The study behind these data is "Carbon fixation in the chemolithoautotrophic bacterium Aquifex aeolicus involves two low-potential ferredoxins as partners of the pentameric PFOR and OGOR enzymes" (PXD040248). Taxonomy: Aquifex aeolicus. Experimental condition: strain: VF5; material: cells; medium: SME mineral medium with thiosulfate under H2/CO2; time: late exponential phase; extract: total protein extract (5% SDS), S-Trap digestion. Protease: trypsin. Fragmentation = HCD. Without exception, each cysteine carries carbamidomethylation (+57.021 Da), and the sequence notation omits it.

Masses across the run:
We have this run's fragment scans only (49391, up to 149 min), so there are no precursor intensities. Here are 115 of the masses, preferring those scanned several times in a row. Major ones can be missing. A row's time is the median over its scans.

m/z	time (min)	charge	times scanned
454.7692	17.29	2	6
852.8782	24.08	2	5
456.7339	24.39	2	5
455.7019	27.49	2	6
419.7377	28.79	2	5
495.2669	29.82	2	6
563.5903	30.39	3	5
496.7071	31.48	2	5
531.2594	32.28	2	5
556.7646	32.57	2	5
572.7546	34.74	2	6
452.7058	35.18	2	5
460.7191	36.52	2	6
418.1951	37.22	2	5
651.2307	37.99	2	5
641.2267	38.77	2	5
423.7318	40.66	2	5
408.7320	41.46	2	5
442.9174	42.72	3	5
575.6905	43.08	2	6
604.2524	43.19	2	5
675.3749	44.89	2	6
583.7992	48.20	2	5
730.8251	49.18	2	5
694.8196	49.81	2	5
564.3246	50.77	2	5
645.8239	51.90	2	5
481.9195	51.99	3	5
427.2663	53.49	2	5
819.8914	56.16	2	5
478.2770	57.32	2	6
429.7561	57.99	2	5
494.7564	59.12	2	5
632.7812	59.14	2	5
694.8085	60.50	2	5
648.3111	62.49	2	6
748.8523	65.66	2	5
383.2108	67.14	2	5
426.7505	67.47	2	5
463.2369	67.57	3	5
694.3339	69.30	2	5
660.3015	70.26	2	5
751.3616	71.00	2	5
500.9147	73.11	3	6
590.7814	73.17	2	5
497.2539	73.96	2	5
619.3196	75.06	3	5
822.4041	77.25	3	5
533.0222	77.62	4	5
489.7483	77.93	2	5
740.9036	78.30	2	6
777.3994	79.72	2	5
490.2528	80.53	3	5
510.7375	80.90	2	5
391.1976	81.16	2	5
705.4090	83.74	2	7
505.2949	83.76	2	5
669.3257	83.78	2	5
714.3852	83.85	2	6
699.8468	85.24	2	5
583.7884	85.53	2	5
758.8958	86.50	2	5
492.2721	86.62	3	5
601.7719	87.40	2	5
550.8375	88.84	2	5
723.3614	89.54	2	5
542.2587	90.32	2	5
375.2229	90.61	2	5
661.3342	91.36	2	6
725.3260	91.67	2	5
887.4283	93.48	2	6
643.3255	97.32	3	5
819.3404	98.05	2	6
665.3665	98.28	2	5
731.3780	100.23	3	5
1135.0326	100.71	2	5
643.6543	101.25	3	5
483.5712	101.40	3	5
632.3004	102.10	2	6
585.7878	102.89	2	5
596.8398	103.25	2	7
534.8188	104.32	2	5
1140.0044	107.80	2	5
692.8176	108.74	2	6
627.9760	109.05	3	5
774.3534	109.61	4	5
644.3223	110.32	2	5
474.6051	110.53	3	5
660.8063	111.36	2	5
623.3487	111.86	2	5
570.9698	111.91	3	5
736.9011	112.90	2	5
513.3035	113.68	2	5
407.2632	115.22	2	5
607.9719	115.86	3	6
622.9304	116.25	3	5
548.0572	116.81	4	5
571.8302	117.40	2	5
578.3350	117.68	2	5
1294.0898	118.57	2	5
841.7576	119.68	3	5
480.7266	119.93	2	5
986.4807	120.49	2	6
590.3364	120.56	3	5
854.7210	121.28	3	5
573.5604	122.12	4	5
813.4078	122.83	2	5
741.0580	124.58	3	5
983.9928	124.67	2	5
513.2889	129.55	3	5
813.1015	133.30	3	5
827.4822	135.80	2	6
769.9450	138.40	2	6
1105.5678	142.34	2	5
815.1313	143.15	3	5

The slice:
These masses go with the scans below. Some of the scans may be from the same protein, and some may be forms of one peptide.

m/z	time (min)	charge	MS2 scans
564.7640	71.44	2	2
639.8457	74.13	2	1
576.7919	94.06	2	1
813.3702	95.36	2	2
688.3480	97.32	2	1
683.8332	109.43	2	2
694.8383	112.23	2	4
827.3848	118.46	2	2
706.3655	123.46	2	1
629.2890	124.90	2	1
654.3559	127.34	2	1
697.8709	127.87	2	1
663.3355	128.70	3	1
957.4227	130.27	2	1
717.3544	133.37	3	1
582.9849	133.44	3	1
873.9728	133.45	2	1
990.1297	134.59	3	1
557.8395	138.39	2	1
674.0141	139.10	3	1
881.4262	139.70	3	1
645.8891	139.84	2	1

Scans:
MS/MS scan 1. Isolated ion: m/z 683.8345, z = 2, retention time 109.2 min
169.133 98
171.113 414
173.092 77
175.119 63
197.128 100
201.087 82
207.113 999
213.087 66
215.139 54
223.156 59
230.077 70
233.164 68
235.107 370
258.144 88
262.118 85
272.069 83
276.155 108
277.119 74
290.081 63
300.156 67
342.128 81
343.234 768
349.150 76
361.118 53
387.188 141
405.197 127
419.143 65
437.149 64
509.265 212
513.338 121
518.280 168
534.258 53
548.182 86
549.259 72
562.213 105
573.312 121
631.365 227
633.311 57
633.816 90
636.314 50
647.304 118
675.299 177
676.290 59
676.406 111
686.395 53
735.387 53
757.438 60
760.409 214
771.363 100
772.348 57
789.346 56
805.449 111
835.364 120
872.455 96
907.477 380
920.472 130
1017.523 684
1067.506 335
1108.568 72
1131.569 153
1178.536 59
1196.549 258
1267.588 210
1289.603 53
Sequences that fit: {"VAECFELLEEK": "99%"}
Source protein: NADP-dependent oxidoreductase domain-containing protein (aq_323, O66660)
Labelled peaks:
171.113 b2
258.144 y2-H2O
276.155 y2
300.156 b3
361.118 int. AEC
387.188 y3-H2O
405.197 y3
437.149 int. ECF
518.280 y4
534.258 y8++
631.365 y5
760.409 y6
907.477 y7
1067.506 y8
1178.536 y9-H2O
1196.549 y9
1267.588 y10
Likely interfering peptide: SFNPDEYGIPVK (2+), giving b2 235.107, y3 343.234, b3 349.150, y5 513.338, y6 676.406, y7 805.449, y8 920.472, y9 1017.523, y10 1131.569

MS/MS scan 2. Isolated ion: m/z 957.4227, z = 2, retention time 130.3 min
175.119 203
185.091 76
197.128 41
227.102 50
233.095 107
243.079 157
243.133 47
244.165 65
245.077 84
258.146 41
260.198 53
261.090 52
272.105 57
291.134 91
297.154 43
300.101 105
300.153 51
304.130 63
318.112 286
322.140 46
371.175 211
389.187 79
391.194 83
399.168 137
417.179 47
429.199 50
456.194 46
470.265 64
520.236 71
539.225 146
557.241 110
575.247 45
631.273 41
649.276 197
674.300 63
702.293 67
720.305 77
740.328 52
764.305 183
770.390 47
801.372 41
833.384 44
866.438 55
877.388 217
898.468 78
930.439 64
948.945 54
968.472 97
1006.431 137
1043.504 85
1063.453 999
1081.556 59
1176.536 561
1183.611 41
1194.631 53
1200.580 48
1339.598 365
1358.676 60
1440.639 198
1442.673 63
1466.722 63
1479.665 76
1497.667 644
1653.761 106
Sequences that fit: {"EMGVGTYLGELDEETDR": "99%"}
Source protein: NADP-dependent oxidoreductase domain-containing protein (aq_323, O66660)
Labelled peaks:
175.119 y1
233.095 a2
243.079 b2-H2O
243.133 int. EL
245.077 int. DE
258.146 int. VGT
261.090 b2
300.101 b3-H2O
300.153 int. LGE
304.130 int. GTY-H2O
318.112 b3
322.140 int. GTY
389.187 a4
391.194 y3
399.168 b4-H2O
417.179 b4
456.194 b5-H2O
520.236 y4
557.241 b6-H2O
575.247 b6
631.273 y5-H2O
649.276 y5
720.305 b7-H2O
740.328 y13-H2O++
764.305 y6
833.384 b8-H2O
877.388 y7
1006.431 y8
1063.453 y9
1176.536 y10
1339.598 y11
1440.639 y12
1479.665 y13-H2O
1497.667 y13
1653.761 y15

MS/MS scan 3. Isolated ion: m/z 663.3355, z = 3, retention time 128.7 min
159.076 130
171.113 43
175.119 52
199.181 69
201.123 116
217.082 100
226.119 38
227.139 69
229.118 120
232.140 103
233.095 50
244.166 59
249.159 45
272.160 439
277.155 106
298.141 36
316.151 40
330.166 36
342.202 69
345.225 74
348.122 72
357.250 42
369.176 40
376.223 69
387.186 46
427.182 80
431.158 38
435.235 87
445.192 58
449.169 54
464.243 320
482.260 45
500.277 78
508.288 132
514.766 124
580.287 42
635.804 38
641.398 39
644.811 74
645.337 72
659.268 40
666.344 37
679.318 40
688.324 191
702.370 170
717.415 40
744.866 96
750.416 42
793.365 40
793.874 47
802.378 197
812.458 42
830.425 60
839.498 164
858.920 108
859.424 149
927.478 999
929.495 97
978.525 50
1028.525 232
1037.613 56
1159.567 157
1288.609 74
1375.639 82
Sequences that fit: {"TGIIDLSEMTPQGHYLGR": "99%"}
Source protein: NADP-dependent oxidoreductase domain-containing protein (aq_323, O66660)
Labelled peaks:
159.076 b2
171.113 int. GI
175.119 y1
201.123 int. LS
217.082 int. SE
226.119 int. PQ
229.118 int. ID
232.140 y2
233.095 int. MT
244.166 a3
249.159 int. YL-CO
272.160 b3
277.155 int. YL
298.141 int. DLS-H2O
316.151 int. DLS
330.166 int. LSE
342.202 int. IID
345.225 y3
348.122 int. SEM
445.192 int. DLSE
449.169 int. SEMT
464.243 y8++
482.260 b5-H2O
508.288 y4
514.766 y9++
580.287 y10++
635.804 y11-H2O++
644.811 y11++
679.318 y12-H2O++
688.324 y12++
702.370 y6
744.866 y13++
793.874 y14-NH3++
802.378 y14++
830.425 y7
858.920 y15++
859.424 y15++ M+1
927.478 y8
1028.525 y9
1159.567 y10
1288.609 y11
1375.639 y12

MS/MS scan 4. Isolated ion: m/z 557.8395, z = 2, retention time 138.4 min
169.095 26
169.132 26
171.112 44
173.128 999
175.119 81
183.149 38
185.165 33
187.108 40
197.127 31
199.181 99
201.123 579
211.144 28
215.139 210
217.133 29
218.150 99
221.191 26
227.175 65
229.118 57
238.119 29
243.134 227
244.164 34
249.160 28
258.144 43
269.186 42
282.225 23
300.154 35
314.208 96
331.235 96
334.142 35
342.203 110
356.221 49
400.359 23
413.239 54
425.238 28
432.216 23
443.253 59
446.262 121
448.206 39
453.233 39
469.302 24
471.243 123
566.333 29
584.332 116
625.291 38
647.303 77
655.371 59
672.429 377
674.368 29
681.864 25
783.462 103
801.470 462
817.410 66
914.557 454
Sequences that fit: {"SLLEILDIAK": "99%"}
Source protein: NADP-dependent oxidoreductase domain-containing protein (aq_323, O66660)
Labelled peaks:
173.128 a2
199.181 int. LL-CO
201.123 b2
215.139 int. LE-CO
218.150 y2
227.175 int. LL
229.118 int. LD
243.134 int. LE
300.154 int. DIA
314.208 b3
331.235 y3
342.203 int. ILD
356.221 int. LLE
413.239 int. LDIA
425.238 b4-H2O
443.253 b4
446.262 y4
469.302 int. LLEI
471.243 int. EILD
672.429 y6
783.462 y7-H2O
801.470 y7
914.557 y8

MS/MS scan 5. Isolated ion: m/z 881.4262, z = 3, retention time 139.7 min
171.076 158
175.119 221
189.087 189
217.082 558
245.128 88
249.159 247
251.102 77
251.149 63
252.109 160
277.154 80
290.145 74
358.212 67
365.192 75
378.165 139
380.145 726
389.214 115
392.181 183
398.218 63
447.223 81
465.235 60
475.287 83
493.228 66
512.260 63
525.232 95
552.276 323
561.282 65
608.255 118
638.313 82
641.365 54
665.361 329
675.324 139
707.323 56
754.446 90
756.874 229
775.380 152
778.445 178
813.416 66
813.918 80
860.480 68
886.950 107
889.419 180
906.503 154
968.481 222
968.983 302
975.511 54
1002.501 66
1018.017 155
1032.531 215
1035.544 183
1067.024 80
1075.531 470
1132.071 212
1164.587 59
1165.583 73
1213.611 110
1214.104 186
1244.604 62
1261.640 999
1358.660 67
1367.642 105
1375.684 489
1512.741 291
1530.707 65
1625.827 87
Sequences that fit: {"TDYIDVYFLHNPEEQLLYVDR": "90%"}
Source protein: NADP-dependent oxidoreductase domain-containing protein (aq_323, O66660)
Labelled peaks:
175.119 y1
189.087 a2
217.082 b2
249.159 int. YI-CO
251.149 int. LH
252.109 int. HN
277.154 int. YI
290.145 y2
365.192 int. LHN
378.165 int. DVY
380.145 b3
389.214 y3
392.181 int. DYI
398.218 int. FLH
465.235 a4
493.228 b4
512.260 int. FLHN
525.232 int. DVYF
552.276 y4
561.282 int. YFLH
608.255 b5
665.361 y5
707.323 b6
756.874 y12++
778.445 y6
813.416 y13++
813.918 y13++ M+1
886.950 y14++
906.503 y7
968.481 y15++
968.983 y15++ M+1
1018.017 y16++
1035.544 y8
1067.024 y17-NH3++
1075.531 y17++
1132.071 y18++
1164.587 y9
1165.583 y9 M+1
1213.611 y19++
1214.104 y19++ M+1
1244.604 y10-NH3
1261.640 y10
1358.660 y11-NH3
1375.684 y11
1512.741 y12
1625.827 y13

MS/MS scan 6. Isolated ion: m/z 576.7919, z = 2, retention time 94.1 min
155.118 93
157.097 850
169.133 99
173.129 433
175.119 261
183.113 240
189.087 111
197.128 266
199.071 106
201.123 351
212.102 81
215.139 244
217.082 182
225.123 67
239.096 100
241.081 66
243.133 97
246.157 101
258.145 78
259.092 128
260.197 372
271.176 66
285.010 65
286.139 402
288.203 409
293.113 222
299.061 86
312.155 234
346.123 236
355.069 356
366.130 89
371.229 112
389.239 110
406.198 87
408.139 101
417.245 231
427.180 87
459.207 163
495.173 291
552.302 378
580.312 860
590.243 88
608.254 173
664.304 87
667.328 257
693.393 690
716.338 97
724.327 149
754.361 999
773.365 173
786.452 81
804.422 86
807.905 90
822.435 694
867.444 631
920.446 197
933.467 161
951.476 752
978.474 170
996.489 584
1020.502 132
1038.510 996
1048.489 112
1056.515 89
Sequences that fit: {"GVELSDYEIK": "99%"}
Source protein: Uncharacterized protein aq_2005 (aq_2005, O67808)
Labelled peaks:
157.097 b2
258.145 a3
260.197 y2
286.139 b3
366.130 int. SDY
371.229 y3-H2O
389.239 y3
406.198 int. YEI
408.139 int. DYE
495.173 int. SDYE
552.302 y4
667.328 y5
754.361 y6
867.444 y7
978.474 y8-H2O
996.489 y8

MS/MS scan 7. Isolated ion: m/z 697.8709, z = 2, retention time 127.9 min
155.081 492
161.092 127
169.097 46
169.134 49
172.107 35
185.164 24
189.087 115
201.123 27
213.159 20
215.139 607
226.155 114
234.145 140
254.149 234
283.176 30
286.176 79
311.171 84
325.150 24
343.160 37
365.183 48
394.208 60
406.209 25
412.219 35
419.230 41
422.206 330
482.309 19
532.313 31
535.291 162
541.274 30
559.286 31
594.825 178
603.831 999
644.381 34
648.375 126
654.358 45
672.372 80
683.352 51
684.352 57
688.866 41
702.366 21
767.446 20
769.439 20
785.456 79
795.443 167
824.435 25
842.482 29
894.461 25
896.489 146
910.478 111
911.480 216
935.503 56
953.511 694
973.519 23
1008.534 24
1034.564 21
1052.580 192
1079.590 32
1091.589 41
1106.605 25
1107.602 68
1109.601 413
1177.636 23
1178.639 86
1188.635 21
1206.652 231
Sequences that fit: {"STPGVGTFLIGMSK": "99%"}
Source protein: NADP-dependent oxidoreductase domain-containing protein (aq_323, O66660)
Labelled peaks:
155.081 int. PG
161.092 a2
189.087 b2
234.145 y2
254.149 int. PGV
311.171 int. PGVG
325.150 b4-H2O
343.160 b4
365.183 y3
412.219 int. PGVGT
419.230 int. GTFL
422.206 y4
535.291 y5
559.286 int. PGVGTF
594.825 y12-H2O++
603.831 y12++
648.375 y6
654.358 y13++
688.866 p-H2O++
795.443 y7
896.489 y8
935.503 y9-H2O
953.511 y9
1034.564 y10-H2O
1052.580 y10
1091.589 y11-H2O
1109.601 y11
1188.635 y12-H2O
1206.652 y12

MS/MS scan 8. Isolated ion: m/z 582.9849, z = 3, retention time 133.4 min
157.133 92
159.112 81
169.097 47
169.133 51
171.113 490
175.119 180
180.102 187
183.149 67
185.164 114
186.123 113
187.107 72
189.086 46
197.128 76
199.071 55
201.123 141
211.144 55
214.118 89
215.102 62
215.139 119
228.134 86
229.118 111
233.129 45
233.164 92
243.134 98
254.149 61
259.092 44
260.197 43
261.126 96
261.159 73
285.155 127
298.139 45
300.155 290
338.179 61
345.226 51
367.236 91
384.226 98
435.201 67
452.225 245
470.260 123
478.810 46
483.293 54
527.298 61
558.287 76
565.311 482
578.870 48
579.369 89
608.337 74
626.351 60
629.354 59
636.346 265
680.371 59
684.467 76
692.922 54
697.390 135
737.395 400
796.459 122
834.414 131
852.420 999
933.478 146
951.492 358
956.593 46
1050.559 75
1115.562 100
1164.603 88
Sequences that fit: {"AVELGINVVDTAINYR": "99%"}
Source protein: NADP-dependent oxidoreductase domain-containing protein (aq_323, O66660)
Labelled peaks:
171.113 b2
175.119 y1
186.123 int. NV-CO
187.107 int. VD-CO
201.123 int. VE-CO
214.118 int. NV
215.102 int. VD
215.139 int. EL-CO
228.134 int. IN
229.118 int. VE
243.134 int. EL
285.155 int. GIN
300.155 b3
338.179 y2
384.226 int. GINV
435.201 y3-NH3
452.225 y3
470.260 b5
565.311 y4
636.346 y5
697.390 b7
737.395 y6
796.459 b8
834.414 y7-H2O
852.420 y7
933.478 y8-H2O
951.492 y8
1050.559 y9
1164.603 y10

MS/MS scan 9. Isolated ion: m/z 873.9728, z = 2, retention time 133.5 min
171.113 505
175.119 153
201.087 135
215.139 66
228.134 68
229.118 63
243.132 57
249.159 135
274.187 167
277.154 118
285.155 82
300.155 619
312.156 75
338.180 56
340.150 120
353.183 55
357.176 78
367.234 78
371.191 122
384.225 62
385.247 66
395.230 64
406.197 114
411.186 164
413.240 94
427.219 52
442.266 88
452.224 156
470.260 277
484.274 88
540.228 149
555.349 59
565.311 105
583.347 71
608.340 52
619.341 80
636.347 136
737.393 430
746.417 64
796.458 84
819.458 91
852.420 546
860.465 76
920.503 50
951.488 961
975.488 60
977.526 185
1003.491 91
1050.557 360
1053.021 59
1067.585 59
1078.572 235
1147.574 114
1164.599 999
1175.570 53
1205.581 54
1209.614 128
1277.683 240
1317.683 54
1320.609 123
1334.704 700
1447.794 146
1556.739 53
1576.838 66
The same neutral mass as scan 8, at another charge and at about the same time. The peaks in common include scan 8's y3, y4, y5, y6, y7, y8, y9 and y10.
Sequences that fit: {"AVELGINVVDTAINYR": "99%"}
Source protein: NADP-dependent oxidoreductase domain-containing protein (aq_323, O66660)
Labelled peaks:
171.113 b2
175.119 y1
215.139 int. EL-CO
228.134 int. IN
229.118 int. VE
243.132 int. EL
285.155 int. GIN
300.155 b3
338.180 y2
384.225 int. GINV
385.247 a4
395.230 b4-H2O
413.240 b4
442.266 a5
452.224 y3
470.260 b5
555.349 a6
565.311 y4
583.347 b6
636.347 y5
737.393 y6
796.458 b8
852.420 y7
951.488 y8
1050.557 y9
1147.574 y10-NH3
1164.599 y10
1277.683 y11
1317.683 y12-NH3
1334.704 y12
1447.794 y13
1576.838 y14

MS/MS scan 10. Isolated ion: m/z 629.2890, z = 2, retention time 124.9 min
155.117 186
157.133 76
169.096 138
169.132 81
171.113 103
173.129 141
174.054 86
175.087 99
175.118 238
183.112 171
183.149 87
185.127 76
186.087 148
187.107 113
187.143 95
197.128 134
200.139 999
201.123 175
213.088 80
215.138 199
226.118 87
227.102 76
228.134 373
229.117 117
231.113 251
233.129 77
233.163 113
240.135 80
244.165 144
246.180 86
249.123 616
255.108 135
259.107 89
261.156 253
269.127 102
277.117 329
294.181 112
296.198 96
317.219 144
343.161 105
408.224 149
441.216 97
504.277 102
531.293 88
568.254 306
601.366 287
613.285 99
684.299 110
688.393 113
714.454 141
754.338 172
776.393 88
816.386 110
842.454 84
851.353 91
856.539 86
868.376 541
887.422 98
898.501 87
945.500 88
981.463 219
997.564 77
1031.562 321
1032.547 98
Sequences that fit: {"EFINWCFNK": "99%"}
Source protein: NADP-dependent oxidoreductase domain-containing protein (aq_323, O66660)
Labelled peaks:
249.123 a2
259.107 b2-H2O
261.156 y2
277.117 b2
408.224 y3
568.254 y4
754.338 y5
851.353 y6-NH3
868.376 y6
981.463 y7

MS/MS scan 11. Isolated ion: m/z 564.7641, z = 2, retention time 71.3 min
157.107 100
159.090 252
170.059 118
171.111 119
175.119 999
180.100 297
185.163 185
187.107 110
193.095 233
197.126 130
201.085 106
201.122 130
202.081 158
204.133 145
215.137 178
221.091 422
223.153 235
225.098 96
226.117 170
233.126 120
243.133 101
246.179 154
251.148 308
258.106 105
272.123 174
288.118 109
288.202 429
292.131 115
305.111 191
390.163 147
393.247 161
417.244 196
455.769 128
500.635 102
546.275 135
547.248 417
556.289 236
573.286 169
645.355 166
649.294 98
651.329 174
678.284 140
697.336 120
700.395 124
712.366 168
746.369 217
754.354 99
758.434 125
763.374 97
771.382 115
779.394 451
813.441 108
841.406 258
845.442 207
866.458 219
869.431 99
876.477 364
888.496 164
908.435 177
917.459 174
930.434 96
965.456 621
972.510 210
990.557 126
Sequences that fit: {"YGEGAEEFVK": "99%"}
Source protein: Uncharacterized protein aq_2005 (aq_2005, O67808)
Labelled peaks:
193.095 a2
221.091 b2
246.179 y2
393.247 y3
651.329 y5
779.394 y7
908.435 y8
965.456 y9

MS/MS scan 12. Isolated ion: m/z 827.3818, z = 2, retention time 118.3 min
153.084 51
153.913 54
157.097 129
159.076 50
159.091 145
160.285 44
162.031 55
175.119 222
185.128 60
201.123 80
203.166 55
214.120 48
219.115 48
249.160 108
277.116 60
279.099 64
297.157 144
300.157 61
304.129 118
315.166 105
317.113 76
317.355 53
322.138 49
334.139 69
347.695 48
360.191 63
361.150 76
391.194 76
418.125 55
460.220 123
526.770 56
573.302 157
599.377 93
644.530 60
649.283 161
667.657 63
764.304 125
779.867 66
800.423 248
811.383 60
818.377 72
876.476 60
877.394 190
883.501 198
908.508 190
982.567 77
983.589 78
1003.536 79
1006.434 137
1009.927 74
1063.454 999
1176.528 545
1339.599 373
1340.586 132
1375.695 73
Relative to scan 2, this peptide measures about 260.08 Da lighter. The peaks in common include scan 2's y3, y5, y6, y7, y8, y9, y10 and y11. Shifted by that mass: that scan's b4 to 157.097 (b2 here), b6 to 315.166 (b4 here).
Sequences that fit: {"GVGTYLGELDEETDR": "99%"}
Source protein: NADP-dependent oxidoreductase domain-containing protein (aq_323, O66660)
Labelled peaks:
157.097 b2
159.076 int. GT
175.119 y1
214.120 b3
297.157 b4-H2O
300.157 int. LGE
304.129 int. GTY-H2O
315.166 b4
322.138 int. GTY
391.194 y3
460.220 b5-H2O
573.302 b6-H2O
649.283 y5
764.304 y6
818.377 p-H2O++
877.394 y7
1006.434 y8
1063.454 y9
1176.528 y10
1339.599 y11

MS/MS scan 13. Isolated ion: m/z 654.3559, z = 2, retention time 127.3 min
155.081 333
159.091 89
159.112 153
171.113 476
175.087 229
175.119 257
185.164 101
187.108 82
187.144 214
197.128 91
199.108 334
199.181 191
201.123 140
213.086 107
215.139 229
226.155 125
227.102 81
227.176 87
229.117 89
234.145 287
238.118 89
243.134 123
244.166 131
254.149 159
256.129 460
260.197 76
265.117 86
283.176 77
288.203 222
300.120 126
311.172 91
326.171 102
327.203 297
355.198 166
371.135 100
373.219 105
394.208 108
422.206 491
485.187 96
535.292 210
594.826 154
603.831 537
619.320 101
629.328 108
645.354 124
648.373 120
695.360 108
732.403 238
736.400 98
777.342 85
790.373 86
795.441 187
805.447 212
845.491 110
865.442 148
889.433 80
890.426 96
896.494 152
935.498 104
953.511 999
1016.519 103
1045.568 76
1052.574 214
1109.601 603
Against scan 7, this peptide measures about 87.03 Da lighter. Recurring here: scan 7's y5, y6, y7, y8, y9, y10, y11 and y12++. Shifted by that mass: that scan's b4 to 256.129 (b3 here).
Sequences that fit: {"TPGVGTFLIGMSK": "99%"}
Source protein: NADP-dependent oxidoreductase domain-containing protein (aq_323, O66660)
Labelled peaks:
155.081 int. PG
171.113 a2
199.108 b2
199.181 int. LI-CO
227.176 int. LI
234.145 y2
238.118 b3-H2O
254.149 int. PGV
256.129 b3
311.172 int. PGVG
327.203 a4
355.198 b4
394.208 b5-H2O
422.206 y4
535.292 y5
594.826 y12-H2O++
603.831 y12++
645.354 p-H2O++
648.373 y6
795.441 y7
896.494 y8
935.498 y9-H2O
953.511 y9
1052.574 y10
1109.601 y11

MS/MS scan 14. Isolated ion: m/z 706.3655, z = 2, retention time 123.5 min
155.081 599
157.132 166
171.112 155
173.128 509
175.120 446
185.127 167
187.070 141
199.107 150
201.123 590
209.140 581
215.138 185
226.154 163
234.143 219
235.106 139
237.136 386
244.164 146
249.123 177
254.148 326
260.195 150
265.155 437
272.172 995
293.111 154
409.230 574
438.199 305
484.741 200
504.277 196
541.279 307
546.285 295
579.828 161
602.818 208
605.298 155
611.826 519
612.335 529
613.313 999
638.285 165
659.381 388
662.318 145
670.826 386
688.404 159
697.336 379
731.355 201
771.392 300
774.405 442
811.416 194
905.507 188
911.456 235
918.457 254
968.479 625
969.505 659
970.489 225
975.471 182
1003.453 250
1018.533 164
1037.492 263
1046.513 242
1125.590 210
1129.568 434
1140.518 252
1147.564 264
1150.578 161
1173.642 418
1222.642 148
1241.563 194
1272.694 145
Sequences that fit: {"STPGVGTFLIGM[Oxidation]SK selected as M+1": "55%"}
Source protein: NADP-dependent oxidoreductase domain-containing protein (aq_323, O66660), if the peptide is right
Labelled peaks:
234.143 y2
438.199 y4
579.828 y12-CH4SO++
602.818 y12-H2O++
611.826 y12++
905.507 y9-CH4SO
969.505 y9
1125.590 y11
1222.642 y12

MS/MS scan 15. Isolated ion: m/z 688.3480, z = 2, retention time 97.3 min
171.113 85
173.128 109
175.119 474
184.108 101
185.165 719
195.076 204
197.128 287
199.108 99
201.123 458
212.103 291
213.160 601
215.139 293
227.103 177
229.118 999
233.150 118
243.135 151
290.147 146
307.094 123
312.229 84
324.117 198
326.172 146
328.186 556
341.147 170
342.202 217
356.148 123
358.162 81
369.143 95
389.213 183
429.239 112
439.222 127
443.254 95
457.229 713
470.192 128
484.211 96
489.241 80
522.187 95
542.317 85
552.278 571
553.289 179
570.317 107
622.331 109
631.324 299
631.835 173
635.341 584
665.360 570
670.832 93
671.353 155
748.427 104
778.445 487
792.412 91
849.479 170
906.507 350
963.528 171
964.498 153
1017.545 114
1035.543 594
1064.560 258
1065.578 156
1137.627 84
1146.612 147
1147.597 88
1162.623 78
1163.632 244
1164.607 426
Relative to scan 5, this peptide measures about 1266.58 Da lighter. Recurring here: scan 5's y2, y3, y4, y5, y6, y7, y8 and y9.
Sequences that fit: {"NPEEQLLYVDR": "99%"}
Source protein: NADP-dependent oxidoreductase domain-containing protein (aq_323, O66660)
Labelled peaks:
175.119 y1
184.108 a2
195.076 b2-NH3
212.103 b2
290.147 y2
324.117 b3-NH3
341.147 b3
356.148 int. PEE
389.213 y3
470.192 b4
552.278 y4
622.331 y10-H2O++
631.324 y10++
665.360 y5
778.445 y6
906.507 y7
1017.545 y8-H2O
1035.543 y8
1164.607 y9

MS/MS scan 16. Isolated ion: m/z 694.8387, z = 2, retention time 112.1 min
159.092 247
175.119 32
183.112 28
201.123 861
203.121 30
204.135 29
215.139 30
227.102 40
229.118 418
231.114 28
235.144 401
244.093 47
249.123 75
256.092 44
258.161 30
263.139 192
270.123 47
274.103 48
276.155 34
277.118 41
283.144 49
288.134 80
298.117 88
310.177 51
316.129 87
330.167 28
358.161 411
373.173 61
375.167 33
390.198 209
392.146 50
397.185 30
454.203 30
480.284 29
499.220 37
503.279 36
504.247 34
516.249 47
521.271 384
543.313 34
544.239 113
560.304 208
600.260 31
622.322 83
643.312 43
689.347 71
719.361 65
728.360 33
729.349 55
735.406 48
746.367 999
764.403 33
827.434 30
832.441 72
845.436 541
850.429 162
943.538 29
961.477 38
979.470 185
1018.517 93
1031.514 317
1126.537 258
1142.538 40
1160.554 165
Sequences that fit: {"VYFEDLTPNYK": "99%"}
Source protein: Uncharacterized protein aq_2005 (aq_2005, O67808)
Labelled peaks:
235.144 a2
263.139 b2
310.177 y2
330.167 int. DLT
358.161 int. EDL
375.167 int. PNY
392.146 int. FED
504.247 y4-NH3
521.271 y4
622.322 y5
735.406 y6
850.429 y7
979.470 y8
1126.537 y9

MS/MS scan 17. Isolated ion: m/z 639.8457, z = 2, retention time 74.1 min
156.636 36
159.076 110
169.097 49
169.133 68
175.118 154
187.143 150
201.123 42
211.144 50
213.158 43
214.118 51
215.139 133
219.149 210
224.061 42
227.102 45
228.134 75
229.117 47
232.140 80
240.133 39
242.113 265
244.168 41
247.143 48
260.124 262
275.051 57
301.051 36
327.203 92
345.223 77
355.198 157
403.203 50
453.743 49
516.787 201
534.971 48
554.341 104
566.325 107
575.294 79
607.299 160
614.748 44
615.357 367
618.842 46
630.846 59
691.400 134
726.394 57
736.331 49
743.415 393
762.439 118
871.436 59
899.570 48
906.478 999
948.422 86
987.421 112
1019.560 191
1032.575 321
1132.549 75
Sequences that fit: {"SATIYQGNVIGR": "99%"}
Source protein: NADP-dependent oxidoreductase domain-containing protein (aq_323, O66660)
Labelled peaks:
159.076 b2
175.118 y1
187.143 int. TI-CO
213.158 int. VI
214.118 int. NV
215.139 int. TI
232.140 y2
242.113 b3-H2O
260.124 b3
327.203 int. NVI
345.223 y3
355.198 b4-H2O
453.743 y8++
615.357 y6
726.394 y7-NH3
743.415 y7
906.478 y8
1019.560 y9

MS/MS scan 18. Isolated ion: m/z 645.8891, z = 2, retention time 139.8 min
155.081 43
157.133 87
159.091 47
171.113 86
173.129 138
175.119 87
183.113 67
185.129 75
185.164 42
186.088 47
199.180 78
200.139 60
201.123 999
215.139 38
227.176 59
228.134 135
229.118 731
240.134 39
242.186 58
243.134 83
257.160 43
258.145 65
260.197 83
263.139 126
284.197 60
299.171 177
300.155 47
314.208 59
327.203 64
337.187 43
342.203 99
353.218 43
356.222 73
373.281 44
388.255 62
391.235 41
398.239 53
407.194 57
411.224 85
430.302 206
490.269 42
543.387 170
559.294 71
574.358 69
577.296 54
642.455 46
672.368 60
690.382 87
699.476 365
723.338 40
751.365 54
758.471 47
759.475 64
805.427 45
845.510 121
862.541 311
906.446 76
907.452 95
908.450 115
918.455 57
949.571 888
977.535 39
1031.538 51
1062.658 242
Sequences that fit: {"DLISYGVIGLIK": "99%"}
Source protein: RNA polymerase sigma factor FliA (fliA, O67268)
Labelled peaks:
171.113 int. IG
199.180 int. LI-CO
201.123 a2
227.176 int. LI
229.118 b2
242.186 y2-H2O
260.197 y2
284.197 int. IGL
314.208 a3
327.203 int. GVIG
342.203 b3
373.281 y3
407.194 int. SYGV
411.224 b4-H2O
430.302 y4
543.387 y5
642.455 y6
699.476 y7
845.510 y8-NH3
862.541 y8
949.571 y9
1062.658 y10
Likely interfering peptide: IANVLADYNISIASVLQK (3+), giving b2 185.129, b3 299.171, y3 388.255, b4 398.239, y5 574.358

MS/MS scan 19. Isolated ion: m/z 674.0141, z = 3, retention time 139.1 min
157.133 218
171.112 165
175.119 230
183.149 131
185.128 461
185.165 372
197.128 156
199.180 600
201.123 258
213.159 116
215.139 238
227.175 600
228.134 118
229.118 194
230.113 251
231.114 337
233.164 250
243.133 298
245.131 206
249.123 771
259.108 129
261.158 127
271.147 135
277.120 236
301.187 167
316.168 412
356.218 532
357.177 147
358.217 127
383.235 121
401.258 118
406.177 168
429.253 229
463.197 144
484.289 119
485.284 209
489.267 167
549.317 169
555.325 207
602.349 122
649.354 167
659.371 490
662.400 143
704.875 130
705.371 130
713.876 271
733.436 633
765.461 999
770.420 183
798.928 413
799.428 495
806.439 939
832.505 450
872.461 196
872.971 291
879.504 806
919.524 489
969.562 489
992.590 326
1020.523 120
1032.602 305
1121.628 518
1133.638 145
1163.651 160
Sequences that fit: {"EFFGLENDVHVAIQFVR": "99%"}
Source protein: NADP-dependent oxidoreductase domain-containing protein (aq_323, O66660)
Labelled peaks:
175.119 y1
249.123 a2
259.108 b2-H2O
277.120 b2
357.177 int. LEN
406.177 b3-H2O
463.197 b4-H2O
485.284 y8++
549.317 y4
649.354 y11++
662.400 y5
704.875 y12-H2O++
705.371 y12-NH3++
713.876 y12++
733.436 y6
770.420 y13++
798.928 y14++
799.428 y14++ M+1
832.505 y7
872.461 y15++
969.562 y8
Likely interfering peptide: LAMLLFGIDNIK (2+), giving b2 185.128, b3 316.168, b4 429.253, y4 489.267, y5 602.349, y6 659.371, y7 806.439, y8 919.524, y10 1163.651

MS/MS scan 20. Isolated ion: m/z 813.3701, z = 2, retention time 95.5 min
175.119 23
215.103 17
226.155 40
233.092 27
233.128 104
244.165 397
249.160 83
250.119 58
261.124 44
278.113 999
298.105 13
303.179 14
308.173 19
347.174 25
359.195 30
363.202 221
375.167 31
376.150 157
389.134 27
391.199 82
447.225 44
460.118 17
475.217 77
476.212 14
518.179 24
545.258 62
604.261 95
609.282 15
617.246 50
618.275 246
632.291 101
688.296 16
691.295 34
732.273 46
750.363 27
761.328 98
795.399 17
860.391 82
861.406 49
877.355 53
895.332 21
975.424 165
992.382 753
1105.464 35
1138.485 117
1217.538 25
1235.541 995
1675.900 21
Sequences that fit: {"GGYIPYDVESGEDPK": "99%"}
Source protein: NADP-dependent oxidoreductase domain-containing protein (aq_323, O66660)
Labelled peaks:
215.103 int. DV
226.155 y2-H2O
233.128 int. PY-CO
244.165 y2
250.119 a3
261.124 int. PY
278.113 b3
359.195 y3
363.202 a4
376.150 int. PYD
391.199 b4
475.217 int. PYDV
545.258 y5
604.261 int. PYDVE
618.275 y11++
632.291 y6
691.295 int. PYDVES
761.328 y7
860.391 y8
975.424 y9
1138.485 b11
1217.538 y11-H2O
1235.541 y11

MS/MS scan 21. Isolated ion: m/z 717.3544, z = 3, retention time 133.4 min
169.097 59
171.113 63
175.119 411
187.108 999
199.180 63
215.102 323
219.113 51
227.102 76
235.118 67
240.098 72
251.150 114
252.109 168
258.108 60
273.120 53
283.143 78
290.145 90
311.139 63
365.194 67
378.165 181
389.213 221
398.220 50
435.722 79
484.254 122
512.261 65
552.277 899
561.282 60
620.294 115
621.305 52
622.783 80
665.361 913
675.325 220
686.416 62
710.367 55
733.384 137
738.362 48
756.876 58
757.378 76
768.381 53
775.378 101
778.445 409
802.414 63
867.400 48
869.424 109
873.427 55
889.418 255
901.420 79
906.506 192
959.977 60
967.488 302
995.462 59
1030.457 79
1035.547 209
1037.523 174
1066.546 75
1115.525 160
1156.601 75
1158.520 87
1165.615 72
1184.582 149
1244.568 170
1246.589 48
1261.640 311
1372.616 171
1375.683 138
Compared with scan 5, this peptide measures about 492.22 Da lighter. The peaks in common include scan 5's y4, y5, y6, y7, y8, y10, y11 and y12++. Moved by the same mass: that scan's b6 to 215.102 (b2 here).
Sequences that fit: {"DVYFLHNPEEQLLYVDR": "99%"}
Source protein: NADP-dependent oxidoreductase domain-containing protein (aq_323, O66660)
Labelled peaks:
175.119 y1
187.108 a2
215.102 b2
227.102 int. PE
240.098 int. EQ-H2O
251.150 int. LH
252.109 int. HN
258.108 int. EQ
273.120 y2-NH3
283.143 int. YF-CO
290.145 y2
311.139 int. YF
365.194 int. LHN
378.165 b3
389.213 y3
398.220 int. FLH
512.261 int. FLHN
552.277 y4
561.282 int. YFLH
622.783 b10++
665.361 y5
710.367 int. PEEQLL
756.876 y12++
757.378 y12++ M+1
775.378 b6
778.445 y6
889.418 b7
906.506 y7
959.977 y15-NH3++
1035.547 y8
1115.525 b9
1244.568 b10
1261.640 y10
1372.616 b11
1375.683 y11

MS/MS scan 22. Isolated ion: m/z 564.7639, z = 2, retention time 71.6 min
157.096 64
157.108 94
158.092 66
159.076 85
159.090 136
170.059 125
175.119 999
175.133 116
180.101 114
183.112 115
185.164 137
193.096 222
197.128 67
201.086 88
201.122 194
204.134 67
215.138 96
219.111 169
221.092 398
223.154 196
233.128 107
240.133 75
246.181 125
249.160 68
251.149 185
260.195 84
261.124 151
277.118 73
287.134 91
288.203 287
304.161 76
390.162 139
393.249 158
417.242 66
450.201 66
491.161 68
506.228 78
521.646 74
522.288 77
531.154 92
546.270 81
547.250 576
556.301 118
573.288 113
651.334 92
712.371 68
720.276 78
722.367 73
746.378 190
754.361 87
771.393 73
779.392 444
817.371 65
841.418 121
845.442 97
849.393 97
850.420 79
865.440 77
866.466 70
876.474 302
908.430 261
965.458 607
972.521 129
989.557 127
Same precursor as scan 11 and at about the same time. The peaks in common include scan 11's b2, y2, y3, y5, y7, y8 and y9.
Sequences that fit: {"YGEGAEEFVK": "99%"}
Source protein: Uncharacterized protein aq_2005 (aq_2005, O67808)
Labelled peaks:
193.096 a2
221.092 b2
246.181 y2
393.249 y3
522.288 y4
651.334 y5
722.367 y6
779.392 y7
908.430 y8
965.458 y9

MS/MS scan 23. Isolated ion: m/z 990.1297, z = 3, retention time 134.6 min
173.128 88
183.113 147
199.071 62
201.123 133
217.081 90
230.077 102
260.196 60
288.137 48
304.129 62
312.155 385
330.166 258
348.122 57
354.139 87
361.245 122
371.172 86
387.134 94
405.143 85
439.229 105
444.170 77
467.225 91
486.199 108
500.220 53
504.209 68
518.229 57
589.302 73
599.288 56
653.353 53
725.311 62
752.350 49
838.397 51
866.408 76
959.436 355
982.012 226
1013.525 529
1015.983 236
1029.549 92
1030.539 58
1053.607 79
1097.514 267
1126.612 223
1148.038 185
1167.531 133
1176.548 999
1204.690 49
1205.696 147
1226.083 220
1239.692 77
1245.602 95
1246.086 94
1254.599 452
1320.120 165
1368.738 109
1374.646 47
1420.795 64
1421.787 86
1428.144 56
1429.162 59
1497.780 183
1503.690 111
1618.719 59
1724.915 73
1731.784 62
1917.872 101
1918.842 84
Sequences that fit: {"LSEMGVGTYLGELDEETDRGYYETIK": "99%"}
Source protein: NADP-dependent oxidoreductase domain-containing protein (aq_323, O66660)
Labelled peaks:
173.128 a2
183.113 b2-H2O
199.071 int. SE-H2O
201.123 b2
217.081 int. SE
260.196 y2
288.137 int. MGV
312.155 b3-H2O
330.166 b3
348.122 int. SEM
361.245 y3
405.143 int. SEMG
500.220 b5-H2O
518.229 b5
599.288 b6-H2O
653.353 y5
752.350 y12++
866.408 y14++
959.436 y16++
1015.983 y17++
1029.549 y8
1097.514 y18++
1148.038 y19++
1167.531 y20-H2O++
1176.548 y20++
1226.083 y21++
1245.602 y10
1246.086 y22-NH3++
1254.599 y22++
1320.120 y23++
1374.646 y11
1428.144 y25++
1503.690 y12
1618.719 y13
1731.784 y14
1917.872 y16
Likely interfering peptide: QQNIEEILPELQLEER (2+), giving y8 1013.525, y9 1126.612, y10 1239.692, y11 1368.738, y12 1497.780, y14 1724.915

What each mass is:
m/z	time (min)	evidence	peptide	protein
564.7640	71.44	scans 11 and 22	YGEGAEEFVK	aq_2005
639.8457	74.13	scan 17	SATIYQGNVIGR	NADP-dependent oxidoreductase domain-containing protein (O66660)
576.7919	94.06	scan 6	GVELSDYEIK	aq_2005
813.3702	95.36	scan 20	GGYIPYDVESGEDPK	NADP-dependent oxidoreductase domain-containing protein (O66660)
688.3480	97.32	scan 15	NPEEQLLYVDR	NADP-dependent oxidoreductase domain-containing protein (O66660)
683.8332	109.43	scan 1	VAECFELLEEK	NADP-dependent oxidoreductase domain-containing protein (O66660)
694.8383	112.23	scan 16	VYFEDLTPNYK	aq_2005
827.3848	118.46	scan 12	GVGTYLGELDEETDR	NADP-dependent oxidoreductase domain-containing protein (O66660)
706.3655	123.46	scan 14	STPGVGTFLIGM[Oxidation]SK selected as M+1 (uncertain)	NADP-dependent oxidoreductase domain-containing protein (O66660), if the peptide is right
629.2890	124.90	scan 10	EFINWCFNK	NADP-dependent oxidoreductase domain-containing protein (O66660)
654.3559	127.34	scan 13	TPGVGTFLIGMSK	NADP-dependent oxidoreductase domain-containing protein (O66660)
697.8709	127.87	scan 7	STPGVGTFLIGMSK	NADP-dependent oxidoreductase domain-containing protein (O66660)
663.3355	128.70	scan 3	TGIIDLSEMTPQGHYLGR	NADP-dependent oxidoreductase domain-containing protein (O66660)
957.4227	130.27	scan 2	EMGVGTYLGELDEETDR	NADP-dependent oxidoreductase domain-containing protein (O66660)
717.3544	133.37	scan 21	DVYFLHNPEEQLLYVDR	NADP-dependent oxidoreductase domain-containing protein (O66660)
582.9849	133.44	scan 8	AVELGINVVDTAINYR	NADP-dependent oxidoreductase domain-containing protein (O66660)
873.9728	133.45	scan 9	AVELGINVVDTAINYR	NADP-dependent oxidoreductase domain-containing protein (O66660)
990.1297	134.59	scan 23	LSEMGVGTYLGELDEETDRGYYETIK	NADP-dependent oxidoreductase domain-containing protein (O66660)
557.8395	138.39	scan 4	SLLEILDIAK	NADP-dependent oxidoreductase domain-containing protein (O66660)
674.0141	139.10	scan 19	EFFGLENDVHVAIQFVR	NADP-dependent oxidoreductase domain-containing protein (O66660)
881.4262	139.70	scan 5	TDYIDVYFLHNPEEQLLYVDR	NADP-dependent oxidoreductase domain-containing protein (O66660)
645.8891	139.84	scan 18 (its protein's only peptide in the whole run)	DLISYGVIGLIK	fliA (rests on one peptide)

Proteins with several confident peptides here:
- Scans 1, 2, 3, 4, 5, 7, 8, 9, 10, 12, 13, 15, 17, 19, 20, 21 and 23: 16 peptides of NADP-dependent oxidoreductase domain-containing protein (aq_323, O66660). These scans cover residues 11-36, 38-53, 79-93, 103-129, 136-156, 163-173, 201-210, 262-273 and 280-310 of its 336 residues. Scan 14 may belong here too.
- Scans 6, 11, 16 and 22: 3 peptides of Uncharacterized protein aq_2005 (aq_2005, O67808). These scans cover residues 100-110, 115-124 and 128-137 of its 149 residues.